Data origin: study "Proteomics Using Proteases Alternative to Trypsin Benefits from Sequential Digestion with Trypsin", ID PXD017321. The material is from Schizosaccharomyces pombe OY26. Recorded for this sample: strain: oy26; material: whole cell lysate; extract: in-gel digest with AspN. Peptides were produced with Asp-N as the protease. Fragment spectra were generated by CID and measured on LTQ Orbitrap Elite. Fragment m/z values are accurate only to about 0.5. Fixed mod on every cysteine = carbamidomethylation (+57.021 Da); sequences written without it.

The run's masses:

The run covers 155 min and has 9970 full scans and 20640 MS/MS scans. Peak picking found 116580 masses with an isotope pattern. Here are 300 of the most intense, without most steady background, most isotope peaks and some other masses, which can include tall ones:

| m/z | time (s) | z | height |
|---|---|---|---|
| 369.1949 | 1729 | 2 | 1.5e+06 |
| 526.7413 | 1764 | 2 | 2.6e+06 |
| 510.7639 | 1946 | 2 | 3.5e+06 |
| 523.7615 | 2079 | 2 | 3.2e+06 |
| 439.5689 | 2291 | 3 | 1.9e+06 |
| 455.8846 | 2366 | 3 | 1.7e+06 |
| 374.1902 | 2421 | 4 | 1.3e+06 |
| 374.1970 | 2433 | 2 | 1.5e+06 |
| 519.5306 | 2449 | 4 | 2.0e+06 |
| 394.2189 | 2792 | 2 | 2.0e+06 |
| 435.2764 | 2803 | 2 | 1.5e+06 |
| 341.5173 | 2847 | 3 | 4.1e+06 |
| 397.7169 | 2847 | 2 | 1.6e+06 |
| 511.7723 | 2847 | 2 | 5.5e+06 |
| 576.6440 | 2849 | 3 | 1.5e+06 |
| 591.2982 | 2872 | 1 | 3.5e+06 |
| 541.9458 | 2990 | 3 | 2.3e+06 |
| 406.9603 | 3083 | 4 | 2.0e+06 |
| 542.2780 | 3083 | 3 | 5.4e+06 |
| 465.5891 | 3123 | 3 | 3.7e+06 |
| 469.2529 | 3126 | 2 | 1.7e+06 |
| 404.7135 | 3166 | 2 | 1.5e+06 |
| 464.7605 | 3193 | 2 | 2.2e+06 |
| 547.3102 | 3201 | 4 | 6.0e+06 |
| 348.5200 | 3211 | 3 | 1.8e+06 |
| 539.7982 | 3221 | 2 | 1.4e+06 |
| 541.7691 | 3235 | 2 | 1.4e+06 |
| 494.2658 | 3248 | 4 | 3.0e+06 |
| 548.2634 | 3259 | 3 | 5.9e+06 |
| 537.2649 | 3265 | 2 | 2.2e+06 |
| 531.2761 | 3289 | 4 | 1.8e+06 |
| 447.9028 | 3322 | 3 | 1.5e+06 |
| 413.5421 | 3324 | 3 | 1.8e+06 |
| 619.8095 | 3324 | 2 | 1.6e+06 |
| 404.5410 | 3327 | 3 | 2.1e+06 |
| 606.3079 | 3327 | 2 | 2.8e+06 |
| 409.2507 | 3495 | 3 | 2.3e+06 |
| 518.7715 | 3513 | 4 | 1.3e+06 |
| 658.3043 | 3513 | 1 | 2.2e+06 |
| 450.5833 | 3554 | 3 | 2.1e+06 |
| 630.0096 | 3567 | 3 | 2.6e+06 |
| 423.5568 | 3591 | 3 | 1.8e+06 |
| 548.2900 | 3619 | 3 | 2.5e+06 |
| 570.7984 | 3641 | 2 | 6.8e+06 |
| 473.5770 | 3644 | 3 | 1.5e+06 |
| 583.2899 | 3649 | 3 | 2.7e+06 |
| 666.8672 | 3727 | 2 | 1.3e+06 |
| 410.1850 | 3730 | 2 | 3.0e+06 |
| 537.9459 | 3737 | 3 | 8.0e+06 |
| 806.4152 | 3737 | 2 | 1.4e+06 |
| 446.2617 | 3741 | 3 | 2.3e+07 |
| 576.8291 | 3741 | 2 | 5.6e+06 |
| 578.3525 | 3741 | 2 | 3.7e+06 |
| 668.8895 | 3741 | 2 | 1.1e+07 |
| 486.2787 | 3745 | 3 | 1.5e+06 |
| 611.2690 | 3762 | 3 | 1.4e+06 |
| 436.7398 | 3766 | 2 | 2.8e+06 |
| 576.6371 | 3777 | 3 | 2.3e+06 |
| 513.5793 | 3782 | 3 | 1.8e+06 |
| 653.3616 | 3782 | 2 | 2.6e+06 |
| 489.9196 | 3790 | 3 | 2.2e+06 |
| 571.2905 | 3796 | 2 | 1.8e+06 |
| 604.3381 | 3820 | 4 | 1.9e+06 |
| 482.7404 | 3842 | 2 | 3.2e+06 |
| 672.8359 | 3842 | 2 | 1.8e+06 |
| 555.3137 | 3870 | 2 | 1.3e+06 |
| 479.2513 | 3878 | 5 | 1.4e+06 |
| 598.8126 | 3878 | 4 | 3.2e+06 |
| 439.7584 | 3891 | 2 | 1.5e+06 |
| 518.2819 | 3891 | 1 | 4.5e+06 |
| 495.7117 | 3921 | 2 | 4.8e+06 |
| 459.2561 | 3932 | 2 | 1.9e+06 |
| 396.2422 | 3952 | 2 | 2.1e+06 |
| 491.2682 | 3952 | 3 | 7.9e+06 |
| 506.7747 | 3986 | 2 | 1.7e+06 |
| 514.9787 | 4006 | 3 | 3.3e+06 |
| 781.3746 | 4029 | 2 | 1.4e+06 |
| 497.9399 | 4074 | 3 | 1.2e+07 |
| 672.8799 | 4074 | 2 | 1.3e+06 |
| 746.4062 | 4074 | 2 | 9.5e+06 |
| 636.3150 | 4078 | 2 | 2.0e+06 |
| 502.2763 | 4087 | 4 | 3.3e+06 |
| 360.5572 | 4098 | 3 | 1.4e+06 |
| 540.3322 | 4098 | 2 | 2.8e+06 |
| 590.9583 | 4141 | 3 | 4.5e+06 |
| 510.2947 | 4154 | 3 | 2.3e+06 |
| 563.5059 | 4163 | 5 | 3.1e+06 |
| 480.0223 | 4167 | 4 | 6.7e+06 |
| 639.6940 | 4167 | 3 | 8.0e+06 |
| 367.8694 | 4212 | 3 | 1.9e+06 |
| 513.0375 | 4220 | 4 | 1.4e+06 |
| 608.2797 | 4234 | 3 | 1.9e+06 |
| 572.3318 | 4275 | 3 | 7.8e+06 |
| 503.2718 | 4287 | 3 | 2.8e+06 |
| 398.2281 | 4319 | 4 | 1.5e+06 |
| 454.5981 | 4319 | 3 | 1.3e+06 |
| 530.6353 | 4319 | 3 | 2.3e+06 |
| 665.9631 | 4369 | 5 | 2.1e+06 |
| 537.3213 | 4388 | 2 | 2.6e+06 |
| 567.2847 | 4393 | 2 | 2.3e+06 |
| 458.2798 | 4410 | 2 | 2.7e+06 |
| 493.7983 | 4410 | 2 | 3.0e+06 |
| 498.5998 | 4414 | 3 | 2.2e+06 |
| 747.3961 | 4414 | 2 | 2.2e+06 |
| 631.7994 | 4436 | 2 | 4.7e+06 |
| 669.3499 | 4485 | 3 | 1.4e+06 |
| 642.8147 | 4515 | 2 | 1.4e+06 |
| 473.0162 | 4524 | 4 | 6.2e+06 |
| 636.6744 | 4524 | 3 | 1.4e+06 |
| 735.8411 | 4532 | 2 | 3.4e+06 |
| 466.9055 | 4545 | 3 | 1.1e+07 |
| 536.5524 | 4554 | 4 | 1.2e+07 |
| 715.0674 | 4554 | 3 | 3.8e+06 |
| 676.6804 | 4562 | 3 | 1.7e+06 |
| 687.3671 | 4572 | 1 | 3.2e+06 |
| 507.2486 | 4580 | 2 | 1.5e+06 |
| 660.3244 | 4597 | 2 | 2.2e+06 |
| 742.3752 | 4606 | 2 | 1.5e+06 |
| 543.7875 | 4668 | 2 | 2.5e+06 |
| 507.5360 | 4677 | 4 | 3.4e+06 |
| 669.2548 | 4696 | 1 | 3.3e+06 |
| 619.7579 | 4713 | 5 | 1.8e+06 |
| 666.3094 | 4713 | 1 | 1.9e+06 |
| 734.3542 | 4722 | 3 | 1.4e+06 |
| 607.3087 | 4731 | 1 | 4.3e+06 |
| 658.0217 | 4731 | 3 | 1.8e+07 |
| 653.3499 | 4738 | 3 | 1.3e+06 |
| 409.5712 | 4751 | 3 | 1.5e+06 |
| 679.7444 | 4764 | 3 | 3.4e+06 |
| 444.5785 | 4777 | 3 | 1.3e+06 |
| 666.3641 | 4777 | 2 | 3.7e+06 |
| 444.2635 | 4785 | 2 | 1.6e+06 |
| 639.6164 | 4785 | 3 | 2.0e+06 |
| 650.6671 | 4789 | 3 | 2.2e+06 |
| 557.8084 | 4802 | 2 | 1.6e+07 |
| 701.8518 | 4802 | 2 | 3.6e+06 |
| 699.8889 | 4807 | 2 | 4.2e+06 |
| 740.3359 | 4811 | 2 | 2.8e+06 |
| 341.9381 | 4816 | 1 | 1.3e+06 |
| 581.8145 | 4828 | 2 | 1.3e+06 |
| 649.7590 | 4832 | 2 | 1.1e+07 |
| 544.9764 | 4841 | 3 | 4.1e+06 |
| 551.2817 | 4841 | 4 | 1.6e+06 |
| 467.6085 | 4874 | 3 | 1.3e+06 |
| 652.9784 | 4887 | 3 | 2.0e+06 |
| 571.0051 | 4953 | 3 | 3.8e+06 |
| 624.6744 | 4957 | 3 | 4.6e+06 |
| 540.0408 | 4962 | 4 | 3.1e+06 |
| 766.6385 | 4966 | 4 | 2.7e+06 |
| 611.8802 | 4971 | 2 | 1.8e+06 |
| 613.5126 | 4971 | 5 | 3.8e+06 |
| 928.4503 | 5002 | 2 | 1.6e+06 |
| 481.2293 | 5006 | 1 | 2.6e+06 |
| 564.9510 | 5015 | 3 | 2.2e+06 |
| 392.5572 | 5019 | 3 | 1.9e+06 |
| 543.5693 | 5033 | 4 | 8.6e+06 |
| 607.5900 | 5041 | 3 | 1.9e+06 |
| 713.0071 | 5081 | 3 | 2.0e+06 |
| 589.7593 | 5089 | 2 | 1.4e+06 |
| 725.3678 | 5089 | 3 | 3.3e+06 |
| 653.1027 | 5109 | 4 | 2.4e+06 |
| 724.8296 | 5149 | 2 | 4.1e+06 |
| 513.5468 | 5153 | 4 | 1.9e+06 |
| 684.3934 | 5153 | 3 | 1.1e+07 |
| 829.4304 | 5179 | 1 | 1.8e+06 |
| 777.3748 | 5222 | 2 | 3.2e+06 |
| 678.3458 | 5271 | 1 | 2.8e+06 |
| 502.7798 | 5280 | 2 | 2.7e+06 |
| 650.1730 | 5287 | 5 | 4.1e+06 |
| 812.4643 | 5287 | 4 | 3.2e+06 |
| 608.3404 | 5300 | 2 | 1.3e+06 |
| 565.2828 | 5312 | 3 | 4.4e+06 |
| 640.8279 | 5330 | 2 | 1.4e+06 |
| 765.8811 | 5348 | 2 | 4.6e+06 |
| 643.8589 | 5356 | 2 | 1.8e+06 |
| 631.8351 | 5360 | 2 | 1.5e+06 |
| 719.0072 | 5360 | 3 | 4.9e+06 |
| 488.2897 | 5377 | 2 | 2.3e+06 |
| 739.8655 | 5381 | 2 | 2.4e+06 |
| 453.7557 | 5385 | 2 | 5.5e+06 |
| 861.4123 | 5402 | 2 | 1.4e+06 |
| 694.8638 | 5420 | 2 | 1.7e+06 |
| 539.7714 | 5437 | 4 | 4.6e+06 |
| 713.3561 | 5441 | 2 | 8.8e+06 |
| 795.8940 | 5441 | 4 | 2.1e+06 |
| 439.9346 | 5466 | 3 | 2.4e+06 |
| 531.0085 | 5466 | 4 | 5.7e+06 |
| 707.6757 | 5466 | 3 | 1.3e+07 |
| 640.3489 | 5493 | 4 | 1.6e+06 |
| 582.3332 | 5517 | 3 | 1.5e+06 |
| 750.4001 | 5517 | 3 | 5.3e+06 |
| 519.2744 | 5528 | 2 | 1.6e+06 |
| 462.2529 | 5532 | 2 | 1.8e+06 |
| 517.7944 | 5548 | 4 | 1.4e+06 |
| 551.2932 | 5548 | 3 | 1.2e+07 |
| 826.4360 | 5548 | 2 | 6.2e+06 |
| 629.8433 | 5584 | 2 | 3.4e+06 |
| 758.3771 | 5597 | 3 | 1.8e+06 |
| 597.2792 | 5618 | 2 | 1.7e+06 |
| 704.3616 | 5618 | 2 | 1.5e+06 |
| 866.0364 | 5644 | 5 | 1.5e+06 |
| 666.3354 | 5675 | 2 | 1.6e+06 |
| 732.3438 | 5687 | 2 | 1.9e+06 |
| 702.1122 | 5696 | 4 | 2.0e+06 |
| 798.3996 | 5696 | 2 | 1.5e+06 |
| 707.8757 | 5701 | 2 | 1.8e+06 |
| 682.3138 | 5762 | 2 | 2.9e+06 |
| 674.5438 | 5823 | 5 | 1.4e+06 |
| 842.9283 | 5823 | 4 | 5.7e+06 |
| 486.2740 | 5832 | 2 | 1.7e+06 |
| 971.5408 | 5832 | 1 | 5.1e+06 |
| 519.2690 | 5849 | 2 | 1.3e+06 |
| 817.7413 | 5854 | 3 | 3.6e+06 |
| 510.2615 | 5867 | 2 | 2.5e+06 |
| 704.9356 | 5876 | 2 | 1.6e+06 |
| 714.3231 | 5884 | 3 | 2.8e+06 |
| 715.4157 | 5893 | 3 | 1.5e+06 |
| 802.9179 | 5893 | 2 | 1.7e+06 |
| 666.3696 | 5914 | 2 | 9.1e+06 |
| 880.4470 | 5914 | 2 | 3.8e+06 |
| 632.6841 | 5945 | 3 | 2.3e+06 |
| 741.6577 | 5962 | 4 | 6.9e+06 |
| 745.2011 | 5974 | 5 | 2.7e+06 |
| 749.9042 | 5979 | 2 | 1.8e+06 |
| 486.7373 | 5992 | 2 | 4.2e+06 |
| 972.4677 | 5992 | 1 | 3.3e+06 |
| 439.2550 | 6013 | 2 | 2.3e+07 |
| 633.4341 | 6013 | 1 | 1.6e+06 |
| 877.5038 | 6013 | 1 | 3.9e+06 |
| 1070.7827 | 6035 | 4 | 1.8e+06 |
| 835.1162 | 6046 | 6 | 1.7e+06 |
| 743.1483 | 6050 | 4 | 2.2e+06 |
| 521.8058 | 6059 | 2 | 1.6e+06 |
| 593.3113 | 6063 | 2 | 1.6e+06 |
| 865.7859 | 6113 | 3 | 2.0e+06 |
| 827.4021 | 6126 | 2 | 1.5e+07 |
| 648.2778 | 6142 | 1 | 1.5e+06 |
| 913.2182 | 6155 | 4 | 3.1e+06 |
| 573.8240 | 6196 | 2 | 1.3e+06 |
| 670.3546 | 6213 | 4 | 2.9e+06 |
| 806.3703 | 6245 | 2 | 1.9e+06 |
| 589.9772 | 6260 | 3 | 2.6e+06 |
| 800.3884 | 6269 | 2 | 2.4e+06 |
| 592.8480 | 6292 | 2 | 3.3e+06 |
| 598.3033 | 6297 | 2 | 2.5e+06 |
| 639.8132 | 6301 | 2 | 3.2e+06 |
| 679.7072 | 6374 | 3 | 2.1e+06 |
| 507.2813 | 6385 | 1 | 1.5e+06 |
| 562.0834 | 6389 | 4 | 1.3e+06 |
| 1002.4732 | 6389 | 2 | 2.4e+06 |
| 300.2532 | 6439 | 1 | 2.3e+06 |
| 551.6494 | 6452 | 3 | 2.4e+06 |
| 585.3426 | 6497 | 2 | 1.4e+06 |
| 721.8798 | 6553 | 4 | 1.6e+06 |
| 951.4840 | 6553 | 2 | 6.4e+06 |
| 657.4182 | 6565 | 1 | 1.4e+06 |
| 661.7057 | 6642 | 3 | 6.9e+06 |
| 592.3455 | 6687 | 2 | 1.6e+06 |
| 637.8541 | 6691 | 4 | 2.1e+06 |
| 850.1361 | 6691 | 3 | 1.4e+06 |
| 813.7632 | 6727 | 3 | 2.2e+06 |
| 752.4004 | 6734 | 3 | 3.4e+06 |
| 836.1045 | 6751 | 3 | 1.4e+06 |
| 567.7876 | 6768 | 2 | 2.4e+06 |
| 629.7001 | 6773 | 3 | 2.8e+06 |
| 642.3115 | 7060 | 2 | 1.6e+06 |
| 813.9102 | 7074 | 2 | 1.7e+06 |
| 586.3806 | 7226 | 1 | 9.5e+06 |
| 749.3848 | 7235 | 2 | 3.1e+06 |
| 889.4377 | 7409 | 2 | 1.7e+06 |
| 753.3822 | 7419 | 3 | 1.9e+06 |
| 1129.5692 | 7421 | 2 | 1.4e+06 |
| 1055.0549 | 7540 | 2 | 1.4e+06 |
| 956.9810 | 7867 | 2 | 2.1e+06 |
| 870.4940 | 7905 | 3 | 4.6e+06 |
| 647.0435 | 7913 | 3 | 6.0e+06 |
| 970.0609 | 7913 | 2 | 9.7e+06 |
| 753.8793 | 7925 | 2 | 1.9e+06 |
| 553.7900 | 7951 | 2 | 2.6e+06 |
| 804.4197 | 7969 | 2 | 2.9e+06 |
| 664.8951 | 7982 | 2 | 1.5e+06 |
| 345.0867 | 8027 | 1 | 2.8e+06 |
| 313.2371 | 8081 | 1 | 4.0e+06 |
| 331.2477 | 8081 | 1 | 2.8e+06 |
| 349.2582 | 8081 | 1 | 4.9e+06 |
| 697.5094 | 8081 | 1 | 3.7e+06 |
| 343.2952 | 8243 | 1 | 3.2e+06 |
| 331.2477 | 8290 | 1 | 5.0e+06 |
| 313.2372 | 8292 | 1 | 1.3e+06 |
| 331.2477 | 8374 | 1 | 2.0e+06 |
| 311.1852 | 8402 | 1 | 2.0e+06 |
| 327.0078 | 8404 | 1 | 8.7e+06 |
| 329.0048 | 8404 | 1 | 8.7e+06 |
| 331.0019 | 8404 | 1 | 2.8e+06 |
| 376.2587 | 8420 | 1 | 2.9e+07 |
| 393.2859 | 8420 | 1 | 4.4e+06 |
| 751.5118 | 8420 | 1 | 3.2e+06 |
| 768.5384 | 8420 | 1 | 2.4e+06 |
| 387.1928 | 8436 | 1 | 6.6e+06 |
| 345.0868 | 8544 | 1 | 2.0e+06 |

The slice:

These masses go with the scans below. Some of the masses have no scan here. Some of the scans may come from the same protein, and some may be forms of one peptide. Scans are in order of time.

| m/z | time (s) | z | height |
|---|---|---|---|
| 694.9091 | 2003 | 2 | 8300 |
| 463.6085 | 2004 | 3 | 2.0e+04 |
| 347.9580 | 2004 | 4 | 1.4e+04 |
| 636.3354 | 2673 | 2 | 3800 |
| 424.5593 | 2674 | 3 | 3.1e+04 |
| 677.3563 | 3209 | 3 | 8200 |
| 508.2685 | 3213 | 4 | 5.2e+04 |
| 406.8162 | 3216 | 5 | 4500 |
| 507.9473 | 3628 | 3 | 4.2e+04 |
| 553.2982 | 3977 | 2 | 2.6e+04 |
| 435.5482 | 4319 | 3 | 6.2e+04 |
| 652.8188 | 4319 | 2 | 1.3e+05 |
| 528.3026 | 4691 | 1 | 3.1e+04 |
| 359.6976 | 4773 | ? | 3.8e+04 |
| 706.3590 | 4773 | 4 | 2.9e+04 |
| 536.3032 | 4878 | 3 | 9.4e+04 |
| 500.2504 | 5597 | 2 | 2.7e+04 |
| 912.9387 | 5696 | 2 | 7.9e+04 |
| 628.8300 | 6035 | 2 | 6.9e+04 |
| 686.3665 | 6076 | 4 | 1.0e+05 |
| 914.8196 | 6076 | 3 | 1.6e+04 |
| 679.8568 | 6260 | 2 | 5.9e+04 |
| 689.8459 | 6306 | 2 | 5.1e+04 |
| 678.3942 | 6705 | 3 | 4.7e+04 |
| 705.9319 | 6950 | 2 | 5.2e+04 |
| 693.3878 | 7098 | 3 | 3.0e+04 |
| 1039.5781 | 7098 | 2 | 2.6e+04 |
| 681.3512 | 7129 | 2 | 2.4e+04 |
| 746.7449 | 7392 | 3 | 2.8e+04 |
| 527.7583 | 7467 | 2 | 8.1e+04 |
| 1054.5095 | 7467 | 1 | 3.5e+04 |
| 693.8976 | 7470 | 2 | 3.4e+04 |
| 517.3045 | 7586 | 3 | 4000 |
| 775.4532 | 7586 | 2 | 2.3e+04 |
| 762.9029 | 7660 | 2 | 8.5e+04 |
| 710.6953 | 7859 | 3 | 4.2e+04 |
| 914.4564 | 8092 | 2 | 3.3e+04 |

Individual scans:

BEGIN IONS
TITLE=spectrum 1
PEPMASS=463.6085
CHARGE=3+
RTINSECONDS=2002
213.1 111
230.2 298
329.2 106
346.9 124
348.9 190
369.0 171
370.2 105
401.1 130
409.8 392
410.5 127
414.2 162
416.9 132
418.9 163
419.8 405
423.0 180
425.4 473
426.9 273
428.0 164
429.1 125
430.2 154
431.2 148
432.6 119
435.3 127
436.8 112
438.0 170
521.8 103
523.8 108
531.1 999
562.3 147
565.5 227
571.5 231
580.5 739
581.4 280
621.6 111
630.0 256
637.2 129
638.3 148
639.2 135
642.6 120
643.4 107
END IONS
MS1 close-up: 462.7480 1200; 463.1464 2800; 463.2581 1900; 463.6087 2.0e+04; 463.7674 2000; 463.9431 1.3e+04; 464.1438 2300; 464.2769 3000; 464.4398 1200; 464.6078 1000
Peptide candidates: {"DNVLEKKSSKKL": "99%"}
Assignments:
- 562.3: y5
- 409.8: y7++
- 531.1: y9++
- 580.5: y10++
- 230.2: b2
- 329.2: b3
- 565.5: b10++
- 425.4: y11+++ or b4-NH3
- 571.5: b5 or y10-H2O++

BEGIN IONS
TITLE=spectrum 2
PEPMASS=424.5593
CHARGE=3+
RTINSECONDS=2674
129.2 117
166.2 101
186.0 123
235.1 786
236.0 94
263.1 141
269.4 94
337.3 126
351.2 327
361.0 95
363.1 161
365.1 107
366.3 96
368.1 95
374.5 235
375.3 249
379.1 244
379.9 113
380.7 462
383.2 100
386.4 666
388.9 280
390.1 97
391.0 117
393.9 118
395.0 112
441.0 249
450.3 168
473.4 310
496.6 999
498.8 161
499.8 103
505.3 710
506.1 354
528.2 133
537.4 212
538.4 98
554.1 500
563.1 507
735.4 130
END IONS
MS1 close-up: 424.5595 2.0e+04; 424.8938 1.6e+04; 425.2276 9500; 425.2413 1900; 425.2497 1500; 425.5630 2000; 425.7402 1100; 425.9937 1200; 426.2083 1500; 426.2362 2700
Peptide candidates: {"DFEKSKSVGKF": "99%"}
Assignments:
- 166.2: y1
- 351.2: y3
- 450.3: y4
- 537.4: y5
- 269.4: y5++
- 441.0: y8++
- 505.3: y9++
- 386.4: y10+++
- 263.1: b2
- 735.4: b6
- 554.1: b10++
- 235.1: a2
- 538.4: y5 isotope

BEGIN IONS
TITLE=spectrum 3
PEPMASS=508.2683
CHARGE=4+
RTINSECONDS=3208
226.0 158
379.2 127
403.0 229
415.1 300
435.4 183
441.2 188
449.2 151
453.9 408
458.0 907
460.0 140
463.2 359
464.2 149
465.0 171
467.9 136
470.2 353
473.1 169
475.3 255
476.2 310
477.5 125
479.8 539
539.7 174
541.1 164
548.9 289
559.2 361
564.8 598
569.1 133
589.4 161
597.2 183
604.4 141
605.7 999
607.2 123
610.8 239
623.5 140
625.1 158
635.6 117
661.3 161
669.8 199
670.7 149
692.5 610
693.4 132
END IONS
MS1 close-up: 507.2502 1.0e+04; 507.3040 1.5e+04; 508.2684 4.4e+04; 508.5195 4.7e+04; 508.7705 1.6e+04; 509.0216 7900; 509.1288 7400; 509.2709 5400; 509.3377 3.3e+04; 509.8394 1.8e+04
Peptide candidates: {"DSHSQVRNTANKSLLRFG": "90%"}
Assignments:
- 379.2: y3
- 692.5: y6
- 467.9: y8++
- 610.8: y11++
- 463.2: b8++
- 548.9: b10++
- 605.7: b11++
- 669.8: b12++
- 476.2: b13+++
- 693.4: y6 isotope

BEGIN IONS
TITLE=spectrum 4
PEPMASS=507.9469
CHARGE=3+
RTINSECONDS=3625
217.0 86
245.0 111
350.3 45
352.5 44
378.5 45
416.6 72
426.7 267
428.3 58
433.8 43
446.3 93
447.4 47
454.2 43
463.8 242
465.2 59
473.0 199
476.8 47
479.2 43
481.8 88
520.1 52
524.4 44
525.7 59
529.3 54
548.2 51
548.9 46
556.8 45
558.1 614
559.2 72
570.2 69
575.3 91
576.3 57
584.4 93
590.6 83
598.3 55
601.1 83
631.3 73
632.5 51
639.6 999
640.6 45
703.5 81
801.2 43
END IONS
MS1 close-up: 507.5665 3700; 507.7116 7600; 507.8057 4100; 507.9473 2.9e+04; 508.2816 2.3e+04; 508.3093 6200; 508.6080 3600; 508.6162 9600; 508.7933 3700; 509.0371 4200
Peptide candidates: {"DEYGIIKKETIGR": "99%"}
Assignments:
- 446.3: y4
- 575.3: y5
- 703.5: y6
- 352.5: y6++
- 473.0: y8++
- 558.1: y10++
- 639.6: y11++
- 426.7: y11+++
- 245.0: b2
- 465.2: b4
- 428.3: y4-H2O
- 217.0: a2
- 463.8: y8-H2O++ or y12-H2O+++

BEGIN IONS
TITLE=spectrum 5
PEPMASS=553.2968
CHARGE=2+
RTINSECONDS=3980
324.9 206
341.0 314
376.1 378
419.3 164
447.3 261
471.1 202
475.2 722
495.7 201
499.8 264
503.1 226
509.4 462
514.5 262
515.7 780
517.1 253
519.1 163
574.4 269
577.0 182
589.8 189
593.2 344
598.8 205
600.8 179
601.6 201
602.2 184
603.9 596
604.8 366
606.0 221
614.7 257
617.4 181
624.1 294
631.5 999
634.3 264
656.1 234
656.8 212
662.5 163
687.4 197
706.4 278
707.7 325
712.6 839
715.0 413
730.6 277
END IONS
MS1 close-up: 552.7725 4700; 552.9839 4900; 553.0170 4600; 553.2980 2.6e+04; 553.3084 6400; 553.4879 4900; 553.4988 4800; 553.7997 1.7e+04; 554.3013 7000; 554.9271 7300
Peptide candidates: {"DPYVVIKNSA": "99%"}
Assignments:
- 419.3: y4
- 631.5: y6
- 730.6: y7
- 376.1: b3
- 475.2: b4
- 574.4: b5
- 687.4: b6
- 447.3: a4 or y8++

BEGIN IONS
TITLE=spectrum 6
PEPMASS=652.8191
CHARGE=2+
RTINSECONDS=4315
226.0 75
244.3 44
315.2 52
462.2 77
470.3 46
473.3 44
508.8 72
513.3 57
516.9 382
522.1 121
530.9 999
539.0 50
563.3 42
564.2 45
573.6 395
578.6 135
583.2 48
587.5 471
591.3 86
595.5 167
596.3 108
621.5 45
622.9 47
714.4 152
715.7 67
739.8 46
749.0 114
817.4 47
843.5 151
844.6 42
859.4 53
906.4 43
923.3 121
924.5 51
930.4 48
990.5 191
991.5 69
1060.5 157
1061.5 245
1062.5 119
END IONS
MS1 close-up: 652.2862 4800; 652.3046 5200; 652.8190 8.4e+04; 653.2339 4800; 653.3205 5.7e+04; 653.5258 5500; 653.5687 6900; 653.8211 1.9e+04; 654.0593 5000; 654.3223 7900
Peptide candidates: {"DKAFESNMHII": "99%"}
Assignments:
- 513.3: y4
- 714.4: y6
- 843.5: y7
- 990.5: y8
- 1061.5: y9
- 595.5: y10++
- 244.3: b2
- 315.2: b3
- 462.2: b4
- 591.3: b5
- 923.3: b8
- 1060.5: b9
- 530.9: b9++
- 587.5: b10++
- 226.0: b2-H2O
- 906.4: b8-NH3
- 563.3: a5
- 844.6: y7 isotope
- 924.5: b8 isotope
- 991.5: y8 isotope
- 1062.5: y9 isotope

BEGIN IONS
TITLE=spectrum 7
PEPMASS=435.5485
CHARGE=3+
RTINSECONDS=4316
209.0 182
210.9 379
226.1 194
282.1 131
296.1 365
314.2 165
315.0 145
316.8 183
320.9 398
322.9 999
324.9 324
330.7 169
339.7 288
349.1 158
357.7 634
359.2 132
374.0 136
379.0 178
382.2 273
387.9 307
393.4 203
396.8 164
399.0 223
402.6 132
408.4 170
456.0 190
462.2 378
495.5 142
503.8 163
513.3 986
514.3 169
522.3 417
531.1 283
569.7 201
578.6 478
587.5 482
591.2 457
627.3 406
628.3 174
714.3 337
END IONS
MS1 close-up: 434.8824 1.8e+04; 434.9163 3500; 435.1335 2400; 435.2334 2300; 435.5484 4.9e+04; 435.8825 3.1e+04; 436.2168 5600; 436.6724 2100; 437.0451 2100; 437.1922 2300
Same neutral mass as scan 6, in a different charge state and at about the same time. Recurring here: scan 6's b5, b10++, y4 and y6.
Peptide candidates: {"DKAFESNMHII": "99%"}
Assignments:
- 382.2: y3
- 513.3: y4
- 627.3: y5
- 314.2: y5++
- 714.3: y6
- 357.7: y6++
- 591.2: b5
- 296.1: b5++
- 339.7: b6++
- 396.8: b7++
- 587.5: b10++
- 226.1: b2-H2O
- 330.7: b6-H2O++
- 462.2: b4 or b8++
- 531.1: b9++ or y9++
- 514.3: y4 isotope
- 628.3: y5 isotope

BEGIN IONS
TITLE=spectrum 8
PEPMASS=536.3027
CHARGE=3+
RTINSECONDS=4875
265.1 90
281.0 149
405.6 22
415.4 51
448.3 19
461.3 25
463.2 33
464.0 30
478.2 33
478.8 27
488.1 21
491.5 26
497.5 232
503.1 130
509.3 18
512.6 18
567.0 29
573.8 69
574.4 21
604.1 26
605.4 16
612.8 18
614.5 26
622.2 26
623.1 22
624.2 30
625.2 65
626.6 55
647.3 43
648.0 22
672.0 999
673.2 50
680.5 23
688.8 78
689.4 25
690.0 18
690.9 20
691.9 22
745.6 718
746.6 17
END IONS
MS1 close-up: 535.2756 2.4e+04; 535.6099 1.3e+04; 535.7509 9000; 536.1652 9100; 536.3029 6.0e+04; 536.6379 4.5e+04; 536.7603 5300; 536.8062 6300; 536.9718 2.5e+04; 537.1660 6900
Peptide candidates: {"DKRAKFESALPVFV": "98%"}
Assignments:
- 265.1: y2
- 461.3: y4
- 574.4: y5
- 573.8: b10++
- 672.0: b12++
- 745.6: b13++
- 497.5: b13+++

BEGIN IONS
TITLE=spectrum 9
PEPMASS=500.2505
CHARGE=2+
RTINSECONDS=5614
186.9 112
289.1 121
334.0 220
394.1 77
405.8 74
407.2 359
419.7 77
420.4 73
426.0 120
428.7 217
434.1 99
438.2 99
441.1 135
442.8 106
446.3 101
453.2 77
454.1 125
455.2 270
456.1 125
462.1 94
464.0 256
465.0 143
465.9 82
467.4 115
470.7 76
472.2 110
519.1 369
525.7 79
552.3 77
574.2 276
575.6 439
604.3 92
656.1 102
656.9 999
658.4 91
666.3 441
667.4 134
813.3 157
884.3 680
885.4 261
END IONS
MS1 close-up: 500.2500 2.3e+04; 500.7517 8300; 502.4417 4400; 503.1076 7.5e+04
Peptide candidates: {"ADM[+15.9949]KKFFP": "45%", "DAFFAKGFP": "35%"}
Assignments, assuming the first:
- 666.3: y5
- 813.3: y6
- 407.2: y6++
- 186.9: b2
- 334.0: b3
- 462.1: b4
- 884.3: b7
- 442.8: b7++
- 667.4: y5 isotope
- 885.4: b7 isotope

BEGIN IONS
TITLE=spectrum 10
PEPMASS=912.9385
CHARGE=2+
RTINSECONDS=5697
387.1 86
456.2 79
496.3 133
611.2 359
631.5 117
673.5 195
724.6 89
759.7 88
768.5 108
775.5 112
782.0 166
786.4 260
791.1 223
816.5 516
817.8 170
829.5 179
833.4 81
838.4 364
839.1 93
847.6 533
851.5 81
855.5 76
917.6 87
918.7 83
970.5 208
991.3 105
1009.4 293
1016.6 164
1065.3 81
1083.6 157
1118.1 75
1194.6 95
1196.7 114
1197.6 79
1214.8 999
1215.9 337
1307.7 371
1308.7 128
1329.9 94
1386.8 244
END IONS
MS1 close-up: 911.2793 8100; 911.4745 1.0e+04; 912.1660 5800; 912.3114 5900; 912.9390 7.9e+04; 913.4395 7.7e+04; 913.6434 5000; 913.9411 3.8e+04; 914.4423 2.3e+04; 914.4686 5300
Peptide candidates: {"DCYGDPTVTGKIGTDIL": "99%"}
Assignments:
- 631.5: y6
- 759.7: y7
- 816.5: y8
- 917.6: y9
- 1016.6: y10
- 1214.8: y12
- 1329.9: y13
- 1386.8: y14
- 775.5: y15++
- 855.5: y16++
- 496.3: b4
- 611.2: b5
- 1009.4: b9
- 1194.6: b11
- 1307.7: b12
- 791.1: b15++
- 847.6: b16++
- 1196.7: y12-H2O
- 1197.6: y12-H2O isotope
- 1215.9: y12 isotope
- 1308.7: b12 isotope

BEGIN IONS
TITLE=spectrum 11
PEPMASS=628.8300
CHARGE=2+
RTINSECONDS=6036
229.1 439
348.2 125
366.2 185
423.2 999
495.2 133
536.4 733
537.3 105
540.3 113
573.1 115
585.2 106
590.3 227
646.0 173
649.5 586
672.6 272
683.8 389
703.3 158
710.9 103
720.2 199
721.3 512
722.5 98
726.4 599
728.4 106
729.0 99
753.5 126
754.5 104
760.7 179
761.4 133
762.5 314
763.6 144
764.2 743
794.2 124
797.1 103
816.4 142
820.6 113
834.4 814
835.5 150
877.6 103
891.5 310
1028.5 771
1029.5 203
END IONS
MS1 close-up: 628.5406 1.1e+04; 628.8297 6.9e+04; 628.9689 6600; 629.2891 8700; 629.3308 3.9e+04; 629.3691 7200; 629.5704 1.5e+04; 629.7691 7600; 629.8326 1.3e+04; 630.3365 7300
Peptide candidates: {"DSYEILLGHPL": "99%"}
Assignments:
- 229.1: y2
- 423.2: y4
- 536.4: y5
- 649.5: y6
- 762.5: y7
- 495.2: b4
- 721.3: b6
- 834.4: b7
- 1028.5: b9
- 348.2: b3-H2O
- 590.3: b5-H2O
- 703.3: b6-H2O
- 816.4: b7-H2O
- 366.2: y3 or b3
- 891.5: y8 or b8
- 537.3: y5 isotope
- 722.5: b6 isotope
- 763.6: y7 isotope
- 835.5: b7 isotope
- 1029.5: b9 isotope

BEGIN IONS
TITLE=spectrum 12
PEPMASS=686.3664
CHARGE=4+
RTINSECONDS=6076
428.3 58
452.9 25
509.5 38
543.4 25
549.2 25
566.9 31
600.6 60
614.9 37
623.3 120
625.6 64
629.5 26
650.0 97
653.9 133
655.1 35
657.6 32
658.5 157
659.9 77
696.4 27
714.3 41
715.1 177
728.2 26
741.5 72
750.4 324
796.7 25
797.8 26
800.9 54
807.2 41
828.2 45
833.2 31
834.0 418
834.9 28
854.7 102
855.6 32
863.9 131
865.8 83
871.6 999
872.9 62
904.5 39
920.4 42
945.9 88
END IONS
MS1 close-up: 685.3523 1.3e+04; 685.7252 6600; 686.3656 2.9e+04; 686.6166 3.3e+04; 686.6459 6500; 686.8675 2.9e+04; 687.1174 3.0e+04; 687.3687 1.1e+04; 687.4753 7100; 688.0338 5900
Peptide candidates: {"DNKCSWIINLALAKCTPEQRVIL": "90%"}
Assignments:
- 854.7: y7
- 863.9: y15++
- 904.5: b7
- 623.3: b10++
- 658.5: b11++
- 715.1: b12++
- 855.6: y7 isotope

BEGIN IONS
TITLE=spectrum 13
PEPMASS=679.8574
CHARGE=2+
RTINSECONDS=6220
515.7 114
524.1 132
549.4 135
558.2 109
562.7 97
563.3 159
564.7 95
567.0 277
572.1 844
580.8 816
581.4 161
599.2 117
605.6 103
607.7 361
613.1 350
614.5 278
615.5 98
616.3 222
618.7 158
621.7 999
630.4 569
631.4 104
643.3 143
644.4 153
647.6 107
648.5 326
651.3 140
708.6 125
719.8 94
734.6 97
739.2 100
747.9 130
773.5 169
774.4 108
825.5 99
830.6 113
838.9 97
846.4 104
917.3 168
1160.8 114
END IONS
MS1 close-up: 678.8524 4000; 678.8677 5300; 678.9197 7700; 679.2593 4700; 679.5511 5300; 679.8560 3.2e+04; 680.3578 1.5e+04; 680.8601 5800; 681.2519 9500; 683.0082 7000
Peptide candidates: no confident match

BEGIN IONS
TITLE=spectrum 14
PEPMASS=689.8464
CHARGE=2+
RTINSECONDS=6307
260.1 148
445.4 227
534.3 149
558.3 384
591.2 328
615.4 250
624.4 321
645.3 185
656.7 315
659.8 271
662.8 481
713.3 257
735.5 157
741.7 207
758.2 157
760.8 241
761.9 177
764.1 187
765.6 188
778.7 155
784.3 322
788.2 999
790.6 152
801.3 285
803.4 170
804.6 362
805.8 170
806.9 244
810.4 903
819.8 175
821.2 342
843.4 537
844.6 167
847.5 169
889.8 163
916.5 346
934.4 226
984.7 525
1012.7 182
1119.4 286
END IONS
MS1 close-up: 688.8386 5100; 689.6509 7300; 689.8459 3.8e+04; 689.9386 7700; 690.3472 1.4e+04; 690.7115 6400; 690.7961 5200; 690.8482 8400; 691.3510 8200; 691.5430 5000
Peptide candidates: {"DVTFQTELGQQL": "90%"}
Assignments:
- 260.1: y2
- 445.4: y4
- 558.3: y5
- 788.2: y7
- 916.5: y8
- 591.2: b5
- 821.2: b7
- 934.4: b8
- 1119.4: b10
- 803.4: b7-H2O

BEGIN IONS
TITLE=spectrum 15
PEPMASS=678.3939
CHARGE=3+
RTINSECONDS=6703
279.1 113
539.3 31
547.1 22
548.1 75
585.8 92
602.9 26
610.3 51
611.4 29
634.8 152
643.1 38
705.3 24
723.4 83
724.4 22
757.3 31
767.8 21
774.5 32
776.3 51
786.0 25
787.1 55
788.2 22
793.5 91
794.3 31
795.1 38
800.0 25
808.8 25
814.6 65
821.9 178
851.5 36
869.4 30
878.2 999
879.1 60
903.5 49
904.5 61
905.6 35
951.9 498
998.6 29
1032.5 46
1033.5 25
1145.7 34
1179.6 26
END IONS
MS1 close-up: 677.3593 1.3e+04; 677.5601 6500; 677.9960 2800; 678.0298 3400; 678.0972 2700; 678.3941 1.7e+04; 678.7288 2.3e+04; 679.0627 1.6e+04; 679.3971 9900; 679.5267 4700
Peptide candidates: {"DIISYKIAKPAQELAIFL": "90%"}
Assignments:
- 279.1: y2
- 705.3: y6
- 1032.5: b9
- 786.0: b14++
- 821.9: b15++
- 878.2: b16++
- 585.8: b16+++
- 951.9: b17++
- 634.8: b17+++
- 1033.5: b9 isotope

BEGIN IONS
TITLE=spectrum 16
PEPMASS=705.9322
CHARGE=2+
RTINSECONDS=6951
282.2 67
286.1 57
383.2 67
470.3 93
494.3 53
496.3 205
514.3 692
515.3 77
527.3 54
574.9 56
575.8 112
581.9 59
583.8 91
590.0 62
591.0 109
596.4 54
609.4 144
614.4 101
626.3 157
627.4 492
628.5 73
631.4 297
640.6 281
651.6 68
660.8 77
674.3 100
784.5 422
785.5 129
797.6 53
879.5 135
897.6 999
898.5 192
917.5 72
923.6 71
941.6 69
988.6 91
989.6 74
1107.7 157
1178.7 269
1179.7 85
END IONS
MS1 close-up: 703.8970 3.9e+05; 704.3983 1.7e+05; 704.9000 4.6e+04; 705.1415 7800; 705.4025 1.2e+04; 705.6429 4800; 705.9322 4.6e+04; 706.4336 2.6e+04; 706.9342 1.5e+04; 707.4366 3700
Peptide candidates: {"DKLLGSAVLPLATL": "99%"}
Assignments:
- 514.3: y5
- 627.4: y6
- 797.6: y8
- 941.6: y10
- 470.3: b4
- 527.3: b5
- 614.4: b6
- 784.5: b8
- 897.6: b9
- 1107.7: b11
- 1178.7: b12
- 590.0: b12++
- 640.6: b13++
- 286.1: y3-H2O
- 496.3: y5-H2O
- 609.4: y6-H2O
- 923.6: y10-H2O
- 596.4: b6-H2O
- 879.5: b9-H2O
- 515.3: y5 isotope
- 628.5: y6 isotope
- 785.5: b8 isotope
- 898.5: b9 isotope
- 1179.7: b12 isotope

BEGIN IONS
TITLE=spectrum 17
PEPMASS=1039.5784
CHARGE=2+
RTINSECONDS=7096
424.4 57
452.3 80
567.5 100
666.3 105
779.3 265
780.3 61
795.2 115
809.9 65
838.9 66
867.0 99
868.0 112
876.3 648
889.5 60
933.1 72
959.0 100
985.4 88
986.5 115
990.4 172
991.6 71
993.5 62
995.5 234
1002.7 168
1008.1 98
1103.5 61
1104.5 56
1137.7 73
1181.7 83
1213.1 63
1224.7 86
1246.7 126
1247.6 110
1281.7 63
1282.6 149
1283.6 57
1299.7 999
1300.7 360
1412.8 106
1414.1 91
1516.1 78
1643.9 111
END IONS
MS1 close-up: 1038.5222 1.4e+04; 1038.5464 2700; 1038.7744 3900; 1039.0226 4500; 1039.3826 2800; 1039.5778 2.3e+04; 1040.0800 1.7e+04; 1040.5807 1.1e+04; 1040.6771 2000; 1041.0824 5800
Peptide candidates: {"DVLPQLLPVLKQGLESANSG": "90%"}
Assignments:
- 990.4: y10
- 1103.5: y11
- 1299.7: y13
- 1412.8: y14
- 666.3: b6
- 779.3: b7
- 1643.9: b15
- 1281.7: y13-H2O
- 1282.6: y13-NH3
- 867.0: y17-H2O++
- 876.3: y17++ or b8
- 780.3: b7 isotope
- 991.6: y10 isotope
- 1283.6: y13-NH3 isotope
- 1300.7: y13 isotope

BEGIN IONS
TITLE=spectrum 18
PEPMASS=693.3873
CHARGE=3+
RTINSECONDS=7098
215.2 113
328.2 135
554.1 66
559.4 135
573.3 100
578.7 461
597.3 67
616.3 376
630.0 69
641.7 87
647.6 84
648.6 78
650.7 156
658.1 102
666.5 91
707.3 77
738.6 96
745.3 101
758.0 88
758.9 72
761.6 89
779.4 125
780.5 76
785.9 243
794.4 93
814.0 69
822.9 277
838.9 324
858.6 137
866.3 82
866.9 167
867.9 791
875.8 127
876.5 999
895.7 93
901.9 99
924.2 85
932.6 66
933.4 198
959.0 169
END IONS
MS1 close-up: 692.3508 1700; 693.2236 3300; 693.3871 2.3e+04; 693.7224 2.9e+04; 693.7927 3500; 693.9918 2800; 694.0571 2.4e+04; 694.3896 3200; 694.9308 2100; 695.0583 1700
Peptide candidates: {"DVLPQLLPVLKQGLESANSG": "99%"}
Assignments:
- 650.7: y13++
- 707.3: y14++
- 875.8: y17++
- 932.6: y18++
- 215.2: b2
- 328.2: b3
- 779.4: b7
- 876.5: b8
- 758.0: b14++
- 822.9: b15++
- 866.3: b16++
- 901.9: b17++
- 959.0: b18++
- 780.5: b7 isotope

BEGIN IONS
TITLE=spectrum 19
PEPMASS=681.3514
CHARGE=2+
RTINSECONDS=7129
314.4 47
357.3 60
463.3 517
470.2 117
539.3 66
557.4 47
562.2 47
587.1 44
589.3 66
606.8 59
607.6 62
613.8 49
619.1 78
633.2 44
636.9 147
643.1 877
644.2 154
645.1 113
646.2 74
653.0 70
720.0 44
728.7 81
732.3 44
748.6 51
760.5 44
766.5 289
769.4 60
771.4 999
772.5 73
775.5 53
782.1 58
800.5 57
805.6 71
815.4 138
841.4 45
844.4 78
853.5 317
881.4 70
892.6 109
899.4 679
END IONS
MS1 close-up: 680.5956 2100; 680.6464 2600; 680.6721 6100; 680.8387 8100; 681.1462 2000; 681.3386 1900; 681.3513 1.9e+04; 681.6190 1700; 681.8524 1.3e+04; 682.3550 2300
Peptide candidates: {"DQILSENVPSFI": "90%"}
Assignments:
- 463.3: y4
- 805.6: y7
- 892.6: y8
- 357.3: b3
- 470.2: b4
- 557.4: b5
- 800.5: b7
- 899.4: b8
- 539.3: b5-H2O
- 881.4: b8-H2O

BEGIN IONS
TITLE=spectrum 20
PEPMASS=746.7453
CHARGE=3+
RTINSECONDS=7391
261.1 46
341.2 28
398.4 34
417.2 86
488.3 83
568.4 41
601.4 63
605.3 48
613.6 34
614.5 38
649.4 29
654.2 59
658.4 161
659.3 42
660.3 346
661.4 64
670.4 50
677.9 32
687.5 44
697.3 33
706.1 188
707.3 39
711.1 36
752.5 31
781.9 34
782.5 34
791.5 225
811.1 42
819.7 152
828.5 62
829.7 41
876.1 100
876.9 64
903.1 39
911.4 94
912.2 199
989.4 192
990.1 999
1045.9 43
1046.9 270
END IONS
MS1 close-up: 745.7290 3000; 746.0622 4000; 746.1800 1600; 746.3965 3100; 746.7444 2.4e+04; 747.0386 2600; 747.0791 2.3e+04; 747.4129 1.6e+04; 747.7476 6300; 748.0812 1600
Peptide candidates: {"DRQGAAQGLSEILAGLGLARLE": "90%"}
Assignments:
- 261.1: y2
- 417.2: y3
- 488.3: y4
- 601.4: y5
- 658.4: y6
- 828.5: y8
- 670.4: b13++
- 706.1: b14++
- 819.7: b17++
- 876.1: b18++
- 989.4: b20++
- 660.3: b20+++
- 781.9: b16-H2O++
- 659.3: y6 isotope
- 829.7: y8 isotope

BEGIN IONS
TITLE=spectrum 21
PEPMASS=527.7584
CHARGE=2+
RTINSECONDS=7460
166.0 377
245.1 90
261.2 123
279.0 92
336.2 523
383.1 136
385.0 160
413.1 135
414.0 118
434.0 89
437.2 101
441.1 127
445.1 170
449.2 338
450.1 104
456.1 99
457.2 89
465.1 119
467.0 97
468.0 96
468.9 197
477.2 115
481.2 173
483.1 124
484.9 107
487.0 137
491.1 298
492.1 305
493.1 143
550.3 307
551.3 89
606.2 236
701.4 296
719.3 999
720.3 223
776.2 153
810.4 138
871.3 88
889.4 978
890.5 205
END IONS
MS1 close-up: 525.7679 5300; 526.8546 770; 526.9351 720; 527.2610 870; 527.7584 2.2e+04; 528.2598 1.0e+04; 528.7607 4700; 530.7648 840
Peptide candidates: {"DEPYTLGLF": "99%"}
Assignments:
- 166.0: y1
- 336.2: y3
- 449.2: y4
- 550.3: y5
- 810.4: y7
- 245.1: b2
- 606.2: b5
- 719.3: b6
- 776.2: b7
- 889.4: b8
- 261.2: y2-H2O
- 701.4: b6-H2O
- 871.3: b8-H2O
- 477.2: a4
- 450.1: y4 isotope
- 551.3: y5 isotope
- 720.3: b6 isotope
- 890.5: b8 isotope

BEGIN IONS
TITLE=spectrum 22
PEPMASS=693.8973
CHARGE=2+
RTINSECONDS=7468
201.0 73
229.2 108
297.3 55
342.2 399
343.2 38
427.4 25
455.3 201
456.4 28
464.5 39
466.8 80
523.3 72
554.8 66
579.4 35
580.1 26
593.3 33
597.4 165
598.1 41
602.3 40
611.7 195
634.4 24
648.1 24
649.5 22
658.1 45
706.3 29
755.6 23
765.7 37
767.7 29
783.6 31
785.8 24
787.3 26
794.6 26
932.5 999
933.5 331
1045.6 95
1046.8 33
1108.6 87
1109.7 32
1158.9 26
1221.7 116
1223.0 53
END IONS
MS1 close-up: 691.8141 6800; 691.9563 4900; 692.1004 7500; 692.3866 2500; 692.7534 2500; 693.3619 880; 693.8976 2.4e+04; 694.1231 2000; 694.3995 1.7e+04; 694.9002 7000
Peptide candidates: {"DLLLPELEKGLF": "99%"}
Assignments:
- 464.5: y4
- 593.3: y5
- 706.3: y6
- 932.5: y8
- 466.8: y8++
- 1045.6: y9
- 523.3: y9++
- 580.1: y10++
- 229.2: b2
- 342.2: b3
- 455.3: b4
- 794.6: b7
- 1108.6: b10
- 1221.7: b11
- 611.7: b11++
- 201.0: a2
- 427.4: a4
- 456.4: b4 isotope
- 933.5: y8 isotope
- 1046.8: y9 isotope
- 1109.7: b10 isotope

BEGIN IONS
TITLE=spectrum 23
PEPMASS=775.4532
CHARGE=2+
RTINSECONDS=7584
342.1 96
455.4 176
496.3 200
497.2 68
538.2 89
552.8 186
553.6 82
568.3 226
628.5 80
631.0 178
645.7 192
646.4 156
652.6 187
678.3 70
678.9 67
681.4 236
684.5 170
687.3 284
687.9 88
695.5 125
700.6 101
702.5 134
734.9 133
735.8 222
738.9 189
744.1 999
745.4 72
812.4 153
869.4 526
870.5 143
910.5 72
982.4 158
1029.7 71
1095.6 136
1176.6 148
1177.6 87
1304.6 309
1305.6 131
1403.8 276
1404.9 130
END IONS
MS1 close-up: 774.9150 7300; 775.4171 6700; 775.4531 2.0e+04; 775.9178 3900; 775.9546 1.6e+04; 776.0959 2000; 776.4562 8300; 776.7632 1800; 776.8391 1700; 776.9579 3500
Peptide candidates: {"DILIILGKYFQVQ": "99%"}
Assignments:
- 684.5: y5
- 812.4: y6
- 869.4: y7
- 982.4: y8
- 1095.6: y9
- 342.1: b3
- 455.4: b4
- 568.3: b5
- 681.4: b6
- 1029.7: b9
- 1176.6: b10
- 1304.6: b11
- 1403.8: b12
- 702.5: b12++
- 870.5: y7 isotope
- 1177.6: b10 isotope
- 1305.6: b11 isotope
- 1404.9: b12 isotope

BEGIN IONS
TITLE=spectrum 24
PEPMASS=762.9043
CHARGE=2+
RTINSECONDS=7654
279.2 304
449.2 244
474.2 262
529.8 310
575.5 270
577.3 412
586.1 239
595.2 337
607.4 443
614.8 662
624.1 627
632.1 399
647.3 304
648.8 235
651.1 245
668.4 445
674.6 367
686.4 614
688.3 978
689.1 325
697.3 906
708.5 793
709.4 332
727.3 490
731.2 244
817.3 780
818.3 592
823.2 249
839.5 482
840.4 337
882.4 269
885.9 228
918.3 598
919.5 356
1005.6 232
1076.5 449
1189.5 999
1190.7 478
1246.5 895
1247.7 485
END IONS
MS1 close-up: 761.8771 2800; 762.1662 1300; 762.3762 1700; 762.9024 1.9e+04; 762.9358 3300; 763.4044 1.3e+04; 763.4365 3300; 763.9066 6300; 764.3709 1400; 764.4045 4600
Peptide candidates: {"DEVKTLMTSALGFL": "99%"}
Assignments:
- 279.2: y2
- 449.2: y4
- 607.4: y6
- 708.5: y7
- 839.5: y8
- 686.4: b6
- 817.3: b7
- 918.3: b8
- 1005.6: b9
- 1076.5: b10
- 1189.5: b11
- 1246.5: b12
- 668.4: b6-H2O
- 709.4: y7 isotope
- 840.4: y8 isotope
- 919.5: b8 isotope

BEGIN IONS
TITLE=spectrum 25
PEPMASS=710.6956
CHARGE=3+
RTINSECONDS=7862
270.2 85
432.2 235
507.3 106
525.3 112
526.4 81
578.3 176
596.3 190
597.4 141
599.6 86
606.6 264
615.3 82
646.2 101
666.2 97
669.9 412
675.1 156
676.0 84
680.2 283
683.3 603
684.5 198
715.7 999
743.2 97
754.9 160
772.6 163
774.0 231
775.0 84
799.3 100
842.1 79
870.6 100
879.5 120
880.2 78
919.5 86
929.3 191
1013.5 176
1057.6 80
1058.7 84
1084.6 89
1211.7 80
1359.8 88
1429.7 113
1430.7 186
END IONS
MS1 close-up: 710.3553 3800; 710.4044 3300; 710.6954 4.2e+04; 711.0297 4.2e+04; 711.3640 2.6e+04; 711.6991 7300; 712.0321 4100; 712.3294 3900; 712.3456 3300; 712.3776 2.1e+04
Peptide candidates: {"DSAVEAIIAAAAKFAPGDPASAS": "90%"}
Assignments:
- 432.2: y5
- 919.5: y10
- 666.2: y15++
- 879.5: y19++
- 929.3: y20++
- 799.3: b8
- 1211.7: b13
- 606.6: b13++
- 680.2: b14++
- 1429.7: b15
- 715.7: b15++
- 1013.5: b22++
- 683.3: y8-H2O
- 754.9: b16-H2O++
- 870.6: b9 or y19-H2O++
- 684.5: y8-H2O isotope

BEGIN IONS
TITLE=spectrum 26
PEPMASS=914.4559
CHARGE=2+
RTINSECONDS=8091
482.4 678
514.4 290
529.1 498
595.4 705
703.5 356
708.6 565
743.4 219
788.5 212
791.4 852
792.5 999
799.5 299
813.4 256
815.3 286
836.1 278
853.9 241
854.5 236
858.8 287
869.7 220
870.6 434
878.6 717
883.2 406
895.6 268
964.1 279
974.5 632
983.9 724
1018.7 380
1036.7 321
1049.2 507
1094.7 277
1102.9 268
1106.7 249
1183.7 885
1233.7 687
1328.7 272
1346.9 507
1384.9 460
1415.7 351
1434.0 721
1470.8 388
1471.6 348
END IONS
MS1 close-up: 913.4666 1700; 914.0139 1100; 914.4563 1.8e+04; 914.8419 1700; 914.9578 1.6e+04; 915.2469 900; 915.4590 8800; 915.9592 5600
Peptide candidates: {"DEISSLFQSLILSSMSA": "90%"}
Assignments:
- 482.4: y5
- 595.4: y6
- 708.6: y7
- 1036.7: y10
- 1183.7: y11
- 1470.8: y14
- 792.5: b7
- 1233.7: b11
- 1346.9: b12
- 1434.0: b13
- 514.4: b5-H2O
- 1102.9: b10-H2O
- 1328.7: b12-H2O
- 1471.6: y14 isotope

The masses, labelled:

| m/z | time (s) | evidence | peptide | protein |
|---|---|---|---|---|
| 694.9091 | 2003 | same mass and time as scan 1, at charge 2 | DNVLEKKSSKKL | gcn1 |
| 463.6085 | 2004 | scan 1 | DNVLEKKSSKKL | gcn1 |
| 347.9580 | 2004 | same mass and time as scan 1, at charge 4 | DNVLEKKSSKKL | gcn1 |
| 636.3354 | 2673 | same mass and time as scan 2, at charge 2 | DFEKSKSVGKF | gcn1 |
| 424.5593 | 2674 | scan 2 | DFEKSKSVGKF | gcn1 |
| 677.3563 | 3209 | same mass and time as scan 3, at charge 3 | DSHSQVRNTANKSLLRFG | gcn1 |
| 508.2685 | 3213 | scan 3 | DSHSQVRNTANKSLLRFG | gcn1 |
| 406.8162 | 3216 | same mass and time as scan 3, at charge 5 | DSHSQVRNTANKSLLRFG | gcn1 |
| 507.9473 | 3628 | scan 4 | DEYGIIKKETIGR | gcn1 |
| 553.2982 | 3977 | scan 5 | DPYVVIKNSA | SPAPYUK71.03c |
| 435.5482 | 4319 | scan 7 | DKAFESNMHII | SPCC70.03c |
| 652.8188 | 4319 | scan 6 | DKAFESNMHII | SPCC70.03c |
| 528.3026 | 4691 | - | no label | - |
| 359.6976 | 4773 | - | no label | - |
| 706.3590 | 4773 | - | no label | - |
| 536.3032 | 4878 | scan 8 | DKRAKFESALPVFV | fps1 |
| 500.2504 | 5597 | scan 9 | ADM[+15.9949]KKFFP (only a guess) | - |
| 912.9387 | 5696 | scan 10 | DCYGDPTVTGKIGTDIL | fps1 |
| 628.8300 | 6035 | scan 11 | DSYEILLGHPL | fps1 |
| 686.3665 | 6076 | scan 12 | DNKCSWIINLALAKCTPEQRVIL | fps1 |
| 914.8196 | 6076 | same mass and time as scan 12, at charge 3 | DNKCSWIINLALAKCTPEQRVIL | fps1 |
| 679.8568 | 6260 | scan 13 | no label | - |
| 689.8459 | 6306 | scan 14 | DVTFQTELGQQL | fps1 |
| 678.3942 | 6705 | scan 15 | DIISYKIAKPAQELAIFL | SPAPYUK71.03c |
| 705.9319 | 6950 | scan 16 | DKLLGSAVLPLATL | SPAPYUK71.03c |
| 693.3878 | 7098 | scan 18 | DVLPQLLPVLKQGLESANSG | gcn1 |
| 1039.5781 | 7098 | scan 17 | DVLPQLLPVLKQGLESANSG | gcn1 |
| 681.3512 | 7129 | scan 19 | DQILSENVPSFI | SPAPYUK71.03c |
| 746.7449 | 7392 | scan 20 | DRQGAAQGLSEILAGLGLARLE | gcn1 |
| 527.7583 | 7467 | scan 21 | DEPYTLGLF | cdc42 |
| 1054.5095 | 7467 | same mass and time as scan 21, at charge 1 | DEPYTLGLF | cdc42 |
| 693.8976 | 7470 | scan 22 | DLLLPELEKGLF | gcn1 |
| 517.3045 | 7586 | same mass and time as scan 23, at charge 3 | DILIILGKYFQVQ | fps1 |
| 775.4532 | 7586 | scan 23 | DILIILGKYFQVQ | fps1 |
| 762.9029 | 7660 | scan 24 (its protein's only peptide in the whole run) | DEVKTLMTSALGFL | asl1 (rests on one peptide) |
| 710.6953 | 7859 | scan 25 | DSAVEAIIAAAAKFAPGDPASAS | SPCC70.03c |
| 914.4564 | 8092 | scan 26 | DEISSLFQSLILSSMSA | gcn1 |

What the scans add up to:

- Scans 1, 2, 3, 4, 17, 18, 20, 22 and 26: 8 peptides of eIF-2-alpha kinase activator gcn1 (gcn1, Q10105). These scans cover residues 640-650, 656-672, 799-810, 1191-1203, 1533-1550, 1696-1717, 1796-1807 and 1940-1959 of its 2670 residues.
- Scans 5, 15, 16 and 19: 4 peptides of Uncharacterized protein PYUK71.03c (SPAPYUK71.03c, Q9UT00). These scans cover residues 248-259, 456-465, 511-524 and 920-937 of its 1225 residues.
- Scans 6, 7 and 25: 2 peptides of Probable proline dehydrogenase, mitochondrial (SPCC70.03c, O74524). These scans cover residues 174-184 and 354-376 of its 492 residues.
- Scans 8, 10, 11, 12, 14 and 23: 6 peptides of Farnesyl pyrophosphate synthase (fps1, O14230). These scans cover residues 5-18, 59-69, 154-165, 222-234 and 239-278 of its 347 residues.